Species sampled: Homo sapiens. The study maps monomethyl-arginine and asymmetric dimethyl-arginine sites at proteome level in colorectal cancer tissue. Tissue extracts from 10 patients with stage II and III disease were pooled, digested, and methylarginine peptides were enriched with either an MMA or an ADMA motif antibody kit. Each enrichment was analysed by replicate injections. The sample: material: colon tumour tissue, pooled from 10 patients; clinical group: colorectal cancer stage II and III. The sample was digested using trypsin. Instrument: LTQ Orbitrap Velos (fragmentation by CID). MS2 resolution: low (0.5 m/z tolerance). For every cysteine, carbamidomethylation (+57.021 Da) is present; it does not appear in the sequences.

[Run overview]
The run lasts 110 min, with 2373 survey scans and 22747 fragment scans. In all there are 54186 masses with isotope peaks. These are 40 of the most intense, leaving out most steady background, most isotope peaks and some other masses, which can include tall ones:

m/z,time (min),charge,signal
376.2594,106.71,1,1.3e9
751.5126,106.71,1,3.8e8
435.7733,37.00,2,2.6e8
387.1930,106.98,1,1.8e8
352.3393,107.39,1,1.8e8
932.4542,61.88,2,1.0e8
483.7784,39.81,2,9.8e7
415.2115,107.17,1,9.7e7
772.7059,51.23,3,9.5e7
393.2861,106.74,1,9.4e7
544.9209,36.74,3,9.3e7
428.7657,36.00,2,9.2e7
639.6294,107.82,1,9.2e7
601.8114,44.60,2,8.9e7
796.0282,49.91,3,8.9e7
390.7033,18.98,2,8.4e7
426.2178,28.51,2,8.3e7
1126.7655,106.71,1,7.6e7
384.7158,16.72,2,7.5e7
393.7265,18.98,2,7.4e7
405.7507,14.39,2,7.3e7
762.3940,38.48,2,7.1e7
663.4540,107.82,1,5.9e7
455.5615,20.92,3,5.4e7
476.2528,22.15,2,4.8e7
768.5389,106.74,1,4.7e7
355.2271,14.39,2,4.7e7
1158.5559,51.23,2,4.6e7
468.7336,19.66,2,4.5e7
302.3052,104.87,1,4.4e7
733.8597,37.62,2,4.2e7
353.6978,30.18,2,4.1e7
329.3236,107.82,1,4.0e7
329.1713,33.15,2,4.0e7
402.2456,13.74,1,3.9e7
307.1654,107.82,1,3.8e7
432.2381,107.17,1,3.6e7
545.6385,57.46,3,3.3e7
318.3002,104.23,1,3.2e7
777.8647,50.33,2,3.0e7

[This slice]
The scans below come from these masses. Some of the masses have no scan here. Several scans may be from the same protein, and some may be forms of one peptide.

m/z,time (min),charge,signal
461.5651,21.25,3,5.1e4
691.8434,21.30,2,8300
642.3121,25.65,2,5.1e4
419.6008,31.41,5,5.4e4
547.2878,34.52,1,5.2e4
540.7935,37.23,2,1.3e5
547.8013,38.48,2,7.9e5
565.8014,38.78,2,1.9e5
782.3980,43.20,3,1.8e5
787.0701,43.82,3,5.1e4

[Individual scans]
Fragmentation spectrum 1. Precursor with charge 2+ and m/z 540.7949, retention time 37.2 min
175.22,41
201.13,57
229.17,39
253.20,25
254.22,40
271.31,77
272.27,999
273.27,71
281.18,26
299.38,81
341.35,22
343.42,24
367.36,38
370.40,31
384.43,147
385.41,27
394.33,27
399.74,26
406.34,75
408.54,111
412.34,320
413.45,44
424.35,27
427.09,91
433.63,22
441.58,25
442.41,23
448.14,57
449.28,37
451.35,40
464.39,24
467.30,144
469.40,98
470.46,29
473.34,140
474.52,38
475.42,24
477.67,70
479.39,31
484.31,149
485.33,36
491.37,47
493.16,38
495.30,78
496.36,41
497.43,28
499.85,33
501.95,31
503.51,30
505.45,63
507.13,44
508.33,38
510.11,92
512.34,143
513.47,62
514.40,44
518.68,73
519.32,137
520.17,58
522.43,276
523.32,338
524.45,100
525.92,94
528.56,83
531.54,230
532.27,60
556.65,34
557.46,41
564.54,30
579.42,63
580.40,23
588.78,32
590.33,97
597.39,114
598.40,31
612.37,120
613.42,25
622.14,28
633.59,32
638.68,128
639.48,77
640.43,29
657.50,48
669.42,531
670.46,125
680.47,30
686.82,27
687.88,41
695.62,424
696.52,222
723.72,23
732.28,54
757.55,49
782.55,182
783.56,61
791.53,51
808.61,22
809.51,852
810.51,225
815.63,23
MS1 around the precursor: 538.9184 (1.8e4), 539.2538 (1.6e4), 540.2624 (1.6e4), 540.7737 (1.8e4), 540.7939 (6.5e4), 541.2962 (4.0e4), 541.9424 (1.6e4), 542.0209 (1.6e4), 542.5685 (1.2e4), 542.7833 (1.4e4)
Best match: AGGLLGAGPDPR
Match probability: 0.99
Fragment matches:
y(1) 175.22
y(2) 272.27
y(4) 484.31
y(6) 612.37
y(7) 669.42
y(8) 782.55
b(4) 299.38
b(5) 412.34
b(6) 469.40
b(8) 597.39
b(10) 809.51
y(2)-H2O 254.22
y(4)-NH3 467.30
b(5)-H2O 394.33
b(6)-H2O 451.35
b(7)-H2O 522.43
b(8)-H2O 579.42
b(10)-H2O 791.53
a(5) 384.43
b(5) iso1 413.45
b(6) iso1 470.46
y(4) iso1 485.33
b(8)-H2O iso1 580.40
b(8) iso1 598.40
y(6) iso1 613.42
y(7) iso1 670.46
y(8) iso1 783.56
b(10) iso1 810.51

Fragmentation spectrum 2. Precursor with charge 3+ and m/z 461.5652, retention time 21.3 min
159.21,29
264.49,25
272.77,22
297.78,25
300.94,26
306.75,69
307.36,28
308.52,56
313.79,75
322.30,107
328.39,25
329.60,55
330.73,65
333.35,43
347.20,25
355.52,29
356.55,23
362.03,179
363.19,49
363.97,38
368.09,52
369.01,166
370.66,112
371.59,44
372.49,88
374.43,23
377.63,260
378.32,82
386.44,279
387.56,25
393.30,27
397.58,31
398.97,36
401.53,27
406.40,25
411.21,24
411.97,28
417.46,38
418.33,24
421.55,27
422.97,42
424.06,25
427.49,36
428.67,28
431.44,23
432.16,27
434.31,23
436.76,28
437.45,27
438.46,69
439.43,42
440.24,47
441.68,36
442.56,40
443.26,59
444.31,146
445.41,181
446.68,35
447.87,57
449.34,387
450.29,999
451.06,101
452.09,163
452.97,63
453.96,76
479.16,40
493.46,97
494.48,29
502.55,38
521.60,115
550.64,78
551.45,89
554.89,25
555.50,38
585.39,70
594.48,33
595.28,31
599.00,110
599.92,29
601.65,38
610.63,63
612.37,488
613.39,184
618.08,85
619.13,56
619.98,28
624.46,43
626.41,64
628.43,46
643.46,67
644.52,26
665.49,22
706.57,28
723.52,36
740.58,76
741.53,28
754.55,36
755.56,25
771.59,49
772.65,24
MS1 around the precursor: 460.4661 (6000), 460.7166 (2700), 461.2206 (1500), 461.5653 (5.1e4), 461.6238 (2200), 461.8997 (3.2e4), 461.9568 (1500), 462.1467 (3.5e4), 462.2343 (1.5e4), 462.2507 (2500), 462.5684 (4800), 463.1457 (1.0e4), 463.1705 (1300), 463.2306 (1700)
Best match: WGR[+14.0157]GTAQYSSQK
Match probability: 0.99
Fragment matches:
y(4) 449.34
y(5) 612.37
y(6)++ 370.66
y(11)++ 599.00
b(6) 643.46
b(6)++ 322.30
y(3) or y(6)-H2O++ 362.03
b(7)++ or a(3) 386.44
y(5) iso1 613.39
b(6) iso1 644.52

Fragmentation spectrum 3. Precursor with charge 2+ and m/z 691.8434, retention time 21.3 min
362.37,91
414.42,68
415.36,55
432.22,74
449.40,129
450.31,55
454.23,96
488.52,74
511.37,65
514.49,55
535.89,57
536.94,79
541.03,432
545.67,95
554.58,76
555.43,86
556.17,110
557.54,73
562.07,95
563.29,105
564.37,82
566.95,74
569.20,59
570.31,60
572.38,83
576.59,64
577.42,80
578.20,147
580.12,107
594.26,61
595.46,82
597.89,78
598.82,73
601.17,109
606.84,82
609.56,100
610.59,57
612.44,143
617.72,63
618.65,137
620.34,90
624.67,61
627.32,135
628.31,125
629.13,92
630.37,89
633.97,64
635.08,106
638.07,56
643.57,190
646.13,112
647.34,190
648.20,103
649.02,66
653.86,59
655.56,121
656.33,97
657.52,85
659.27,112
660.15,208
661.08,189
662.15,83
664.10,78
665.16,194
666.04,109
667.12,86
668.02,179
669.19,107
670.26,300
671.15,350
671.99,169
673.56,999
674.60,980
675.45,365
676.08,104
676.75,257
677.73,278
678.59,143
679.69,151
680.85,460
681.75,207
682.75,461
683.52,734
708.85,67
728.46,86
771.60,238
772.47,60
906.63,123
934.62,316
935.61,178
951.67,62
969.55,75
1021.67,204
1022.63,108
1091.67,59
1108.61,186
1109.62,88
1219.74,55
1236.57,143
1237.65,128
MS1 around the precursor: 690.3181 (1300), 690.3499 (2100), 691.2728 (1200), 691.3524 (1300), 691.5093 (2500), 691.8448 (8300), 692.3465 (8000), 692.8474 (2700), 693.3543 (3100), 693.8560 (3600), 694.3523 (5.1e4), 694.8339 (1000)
Same neutral mass as scan 2, in a different charge state and at about the same time. Recurring here: scan 2's b(6), y(4) and y(5).
Best match: WGR[+14.0157]GTAQYSSQK
Match probability: 0.99
Fragment matches:
y(3) 362.37
y(4) 449.40
y(5) 612.44
y(9) 969.55
b(3) 414.42
b(5) 572.38
b(6) 643.57
b(7) 771.60
b(8) 934.62
b(9) 1021.67
b(10) 1108.61
b(11) 1236.57
y(5)-NH3 595.46
y(9)-H2O 951.67
b(4)-NH3 454.23
b(5)-H2O 554.58
b(5)-NH3 555.43
b(10)-NH3 1091.67
b(11)-NH3 1219.74
precursor-H2O++ 682.75
b(7) iso1 772.47
b(8) iso1 935.61
b(9) iso1 1022.63
b(10) iso1 1109.62
b(11) iso1 1237.65

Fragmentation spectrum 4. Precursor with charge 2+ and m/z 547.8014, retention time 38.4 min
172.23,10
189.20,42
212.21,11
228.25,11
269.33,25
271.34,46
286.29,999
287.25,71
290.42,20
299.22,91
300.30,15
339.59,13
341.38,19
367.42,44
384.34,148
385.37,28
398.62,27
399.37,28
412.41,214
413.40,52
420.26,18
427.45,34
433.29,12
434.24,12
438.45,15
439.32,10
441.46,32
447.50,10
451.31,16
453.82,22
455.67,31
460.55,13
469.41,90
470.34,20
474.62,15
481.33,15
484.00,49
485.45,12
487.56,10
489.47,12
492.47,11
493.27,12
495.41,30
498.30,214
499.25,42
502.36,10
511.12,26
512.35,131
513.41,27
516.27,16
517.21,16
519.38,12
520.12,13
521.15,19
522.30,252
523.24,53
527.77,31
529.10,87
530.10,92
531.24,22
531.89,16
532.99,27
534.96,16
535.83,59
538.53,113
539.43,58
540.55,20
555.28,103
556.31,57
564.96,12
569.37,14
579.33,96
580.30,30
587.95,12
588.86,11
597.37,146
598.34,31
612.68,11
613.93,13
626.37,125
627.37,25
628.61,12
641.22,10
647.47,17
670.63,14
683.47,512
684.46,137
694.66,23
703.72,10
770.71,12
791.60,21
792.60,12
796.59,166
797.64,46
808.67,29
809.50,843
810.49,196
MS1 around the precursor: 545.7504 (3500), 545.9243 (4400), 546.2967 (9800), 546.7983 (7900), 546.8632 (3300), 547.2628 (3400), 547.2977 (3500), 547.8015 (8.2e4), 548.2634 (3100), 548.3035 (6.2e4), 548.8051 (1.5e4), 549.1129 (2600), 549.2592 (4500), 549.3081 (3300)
Relative to scan 1, this peptide measures about 14.01 Da heavier. Recurring here: that scan's b(4), b(5), b(6), b(8) and b(10). Moved by the same mass: scan 1's y(1) to 189.20, y(2) to 286.29, y(4) to 498.30, y(6) to 626.37, y(7) to 683.47.
Best match: AGGLLGAGPDPR[+14.0157]
Match probability: 0.99
Fragment matches:
y(1) 189.20
y(2) 286.29
y(4) 498.30
y(5) 555.28
y(6) 626.37
y(7) 683.47
y(8) 796.59
b(4) 299.22
b(5) 412.41
b(6) 469.41
b(8) 597.37
b(10) 809.50
y(2)-NH3 269.33
b(7)-H2O 522.30
b(8)-H2O 579.33
a(4) 271.34
a(5) 384.34
y(11)++ or a(7) 512.35
b(5) iso1 413.40
b(6) iso1 470.34
y(4) iso1 499.25
b(7)-H2O iso1 523.24
b(8)-H2O iso1 580.30
b(8) iso1 598.34
y(6) iso1 627.37
y(7) iso1 684.46
y(8) iso1 797.64
b(10) iso1 810.49

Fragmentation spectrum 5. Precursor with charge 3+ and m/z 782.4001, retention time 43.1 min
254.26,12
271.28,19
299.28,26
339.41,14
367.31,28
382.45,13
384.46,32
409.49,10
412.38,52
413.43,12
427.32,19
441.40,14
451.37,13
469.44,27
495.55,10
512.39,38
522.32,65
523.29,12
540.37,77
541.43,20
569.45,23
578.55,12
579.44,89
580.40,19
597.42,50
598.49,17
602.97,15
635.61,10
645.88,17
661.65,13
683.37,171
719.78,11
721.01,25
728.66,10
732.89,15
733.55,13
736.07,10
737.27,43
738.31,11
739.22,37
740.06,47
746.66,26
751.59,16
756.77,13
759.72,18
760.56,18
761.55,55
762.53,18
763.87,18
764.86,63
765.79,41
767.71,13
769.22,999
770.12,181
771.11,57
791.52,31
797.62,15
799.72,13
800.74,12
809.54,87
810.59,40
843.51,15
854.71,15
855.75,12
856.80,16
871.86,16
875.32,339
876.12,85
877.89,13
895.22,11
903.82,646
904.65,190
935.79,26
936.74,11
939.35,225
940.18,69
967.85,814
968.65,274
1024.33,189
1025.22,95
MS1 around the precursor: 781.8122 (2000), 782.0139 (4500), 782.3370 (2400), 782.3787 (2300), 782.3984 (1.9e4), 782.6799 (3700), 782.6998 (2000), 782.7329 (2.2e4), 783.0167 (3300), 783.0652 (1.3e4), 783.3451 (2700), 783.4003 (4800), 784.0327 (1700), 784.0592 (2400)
Relative to scan 4, this peptide measures about 1250.59 Da heavier. Shared peaks include that scan's b(4), b(5), b(6), b(8) and b(10).
Best match: AGGLLGAGPDPR[+14.0157]GGGPM[+15.9949]GPGSGPNLR
Match probability: 0.90
Fragment matches:
y(16)++ 769.22
y(18)++ 875.32
y(19)++ 903.82
y(20)++ 939.35
y(21)++ 967.85
y(22)++ 1024.33
b(4) 299.28
b(5) 412.38
b(6) 469.44
b(7) 540.37
b(8) 597.42
b(10) 809.54
b(17)++ 746.66
b(7)-H2O 522.32
b(8)-H2O 579.44
b(10)-H2O 791.52
y(22)+++ or y(7)-NH3 683.37
b(5) iso1 413.43
b(7)-H2O iso1 523.29
b(7) iso1 541.43
b(8)-H2O iso1 580.40
b(8) iso1 598.49
b(10) iso1 810.59

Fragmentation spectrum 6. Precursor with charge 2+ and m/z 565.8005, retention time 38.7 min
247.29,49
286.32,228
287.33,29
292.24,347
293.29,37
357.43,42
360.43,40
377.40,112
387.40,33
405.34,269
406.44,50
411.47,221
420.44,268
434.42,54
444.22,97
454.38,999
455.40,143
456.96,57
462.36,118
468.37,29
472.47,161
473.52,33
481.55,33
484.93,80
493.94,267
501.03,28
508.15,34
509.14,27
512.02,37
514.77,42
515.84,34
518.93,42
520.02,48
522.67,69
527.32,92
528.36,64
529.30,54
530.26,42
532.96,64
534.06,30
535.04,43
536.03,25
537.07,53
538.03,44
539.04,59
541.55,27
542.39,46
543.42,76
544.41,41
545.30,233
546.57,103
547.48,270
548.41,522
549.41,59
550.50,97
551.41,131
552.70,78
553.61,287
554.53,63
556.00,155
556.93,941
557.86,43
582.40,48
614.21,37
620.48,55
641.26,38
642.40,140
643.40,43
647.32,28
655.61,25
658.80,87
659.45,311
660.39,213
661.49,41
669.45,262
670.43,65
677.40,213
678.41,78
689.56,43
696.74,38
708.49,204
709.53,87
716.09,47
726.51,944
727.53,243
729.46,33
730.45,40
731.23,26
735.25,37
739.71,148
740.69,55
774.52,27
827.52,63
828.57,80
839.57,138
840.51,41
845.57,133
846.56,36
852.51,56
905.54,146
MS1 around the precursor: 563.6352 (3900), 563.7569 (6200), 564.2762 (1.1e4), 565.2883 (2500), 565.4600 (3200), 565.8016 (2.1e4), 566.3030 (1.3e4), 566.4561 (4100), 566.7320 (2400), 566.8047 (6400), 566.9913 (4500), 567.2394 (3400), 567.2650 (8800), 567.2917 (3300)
Best match: SGFLGTNPAPR[+14.0157]
Match probability: 0.99
Fragment matches:
y(2) 286.32
y(4) 454.38
y(6) 669.45
y(7) 726.51
y(8) 839.57
y(8)++ 420.44
y(9)++ 493.94
b(3) 292.24
b(4) 405.34
b(5) 462.36
b(7) 677.40
b(8) 774.52
b(9) 845.57
y(5)-NH3 551.41
y(7)-H2O 708.49
b(4)-H2O 387.40
b(5)-H2O 444.22
b(6)-H2O 545.30
b(7)-H2O 659.45
b(9)-H2O 827.52
b(9)-NH3 828.57
a(4) 377.40
precursor-H2O++ 556.93
b(4) iso1 406.44
y(4) iso1 455.40
y(6) iso1 670.43
b(7) iso1 678.41
y(7)-H2O iso1 709.53
y(7) iso1 727.53
y(8) iso1 840.51
b(9) iso1 846.56

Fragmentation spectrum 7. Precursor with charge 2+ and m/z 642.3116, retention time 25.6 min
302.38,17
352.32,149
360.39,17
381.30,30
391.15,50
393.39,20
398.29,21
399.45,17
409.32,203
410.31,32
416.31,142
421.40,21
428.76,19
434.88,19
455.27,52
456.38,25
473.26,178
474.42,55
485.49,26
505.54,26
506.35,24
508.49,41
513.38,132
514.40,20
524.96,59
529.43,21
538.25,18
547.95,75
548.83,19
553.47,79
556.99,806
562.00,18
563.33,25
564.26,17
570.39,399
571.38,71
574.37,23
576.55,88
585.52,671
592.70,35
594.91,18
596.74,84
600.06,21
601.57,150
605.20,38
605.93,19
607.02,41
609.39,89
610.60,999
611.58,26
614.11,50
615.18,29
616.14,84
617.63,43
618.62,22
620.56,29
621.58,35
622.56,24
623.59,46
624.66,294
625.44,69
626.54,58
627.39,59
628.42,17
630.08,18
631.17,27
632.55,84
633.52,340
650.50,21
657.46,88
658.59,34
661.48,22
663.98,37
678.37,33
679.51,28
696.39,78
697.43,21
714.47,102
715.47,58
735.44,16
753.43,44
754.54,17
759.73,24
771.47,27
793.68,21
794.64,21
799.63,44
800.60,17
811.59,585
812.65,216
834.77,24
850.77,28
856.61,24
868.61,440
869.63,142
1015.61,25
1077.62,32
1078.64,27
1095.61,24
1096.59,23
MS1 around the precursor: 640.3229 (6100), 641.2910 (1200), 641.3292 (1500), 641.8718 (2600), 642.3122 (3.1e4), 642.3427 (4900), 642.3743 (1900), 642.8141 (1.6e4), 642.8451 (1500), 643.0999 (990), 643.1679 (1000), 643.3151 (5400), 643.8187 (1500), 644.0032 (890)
Best match: GGGPM[+15.9949]GPGSGPNLR[+14.0157]
Match probability: 0.99
Fragment matches:
y(4) 513.38
y(6) 657.46
y(7) 714.47
y(8) 811.59
y(9) 868.61
y(10) 1015.61
y(11)++ 556.99
y(12)++ 585.52
b(6) 473.26
b(8) 627.39
b(10) 771.47
y(12)-H2O++ 576.55
b(6)-H2O 455.27
b(8)-H2O 609.39
b(10)-H2O 753.43
b(13)-H2O 1077.62
b(5) or y(3) 416.31
b(7) or y(5) 570.39
precursor-H2O++ 633.52
b(6) iso1 474.42
y(4) iso1 514.40
b(8) iso1 628.42
y(6) iso1 658.59
y(7) iso1 715.47
b(10)-H2O iso1 754.54
y(8) iso1 812.65
y(9) iso1 869.63

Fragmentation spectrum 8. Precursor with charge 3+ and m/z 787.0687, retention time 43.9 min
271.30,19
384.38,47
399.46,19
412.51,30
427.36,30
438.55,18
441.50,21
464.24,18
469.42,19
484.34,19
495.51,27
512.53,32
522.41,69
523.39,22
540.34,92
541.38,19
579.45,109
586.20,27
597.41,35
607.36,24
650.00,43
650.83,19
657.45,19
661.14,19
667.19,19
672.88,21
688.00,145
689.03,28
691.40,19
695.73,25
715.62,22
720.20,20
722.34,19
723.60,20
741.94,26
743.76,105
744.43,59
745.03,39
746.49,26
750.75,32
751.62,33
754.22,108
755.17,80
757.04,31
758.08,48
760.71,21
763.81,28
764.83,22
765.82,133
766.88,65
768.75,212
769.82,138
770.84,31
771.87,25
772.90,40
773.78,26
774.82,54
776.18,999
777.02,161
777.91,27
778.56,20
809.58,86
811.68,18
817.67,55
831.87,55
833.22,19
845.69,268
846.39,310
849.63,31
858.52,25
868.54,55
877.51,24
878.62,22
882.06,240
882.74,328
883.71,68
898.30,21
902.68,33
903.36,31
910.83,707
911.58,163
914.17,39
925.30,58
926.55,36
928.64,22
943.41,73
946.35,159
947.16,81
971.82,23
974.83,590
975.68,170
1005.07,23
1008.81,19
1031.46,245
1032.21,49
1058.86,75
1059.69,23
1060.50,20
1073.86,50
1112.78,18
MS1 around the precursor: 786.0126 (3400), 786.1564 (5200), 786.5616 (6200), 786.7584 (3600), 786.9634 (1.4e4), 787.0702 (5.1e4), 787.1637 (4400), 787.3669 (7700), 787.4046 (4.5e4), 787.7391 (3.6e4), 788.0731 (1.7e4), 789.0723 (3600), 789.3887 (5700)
Best match: AGGLLGAGPDPR[+14.0157]GGGPM[+15.9949]GPGSGPNLR[+14.0157]
Match probability: 0.35
Fragment matches:
y(9) 868.54
y(16)++ 776.18
y(18)++ 882.06
y(19)++ 910.83
y(20)++ 946.35
y(21)++ 974.83
y(22)++ 1031.46
y(22)+++ 688.00
b(7) 540.34
b(8) 597.41
b(10) 809.58
b(8)-H2O 579.45
b(18)-H2O++ 765.82
b(7) iso1 541.38

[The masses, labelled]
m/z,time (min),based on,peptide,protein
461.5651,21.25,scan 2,WGR[+14.0157]GTAQYSSQK,PKP2
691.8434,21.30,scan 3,WGR[+14.0157]GTAQYSSQK,PKP2
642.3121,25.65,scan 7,GGGPM[+15.9949]GPGSGPNLR[+14.0157],DERPC
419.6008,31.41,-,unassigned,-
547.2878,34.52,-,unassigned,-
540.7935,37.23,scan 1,AGGLLGAGPDPR,DERPC
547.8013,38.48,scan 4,AGGLLGAGPDPR[+14.0157],DERPC
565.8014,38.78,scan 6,SGFLGTNPAPR[+14.0157],DERPC
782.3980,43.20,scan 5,AGGLLGAGPDPR[+14.0157]GGGPM[+15.9949]GPGSGPNLR,DERPC
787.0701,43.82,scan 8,AGGLLGAGPDPR[+14.0157]GGGPM[+15.9949]GPGSGPNLR[+14.0157] (only a guess),"DERPC, if the peptide is right"

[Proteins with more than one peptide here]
- Scans 1, 4, 5, 6 and 7: 4 peptides of Decreased expression in renal and prostate cancer protein (DERPC, P0CG12). These scans cover residues 161-186 and 215-225 of its 524 residues. Scan 8 may belong here too.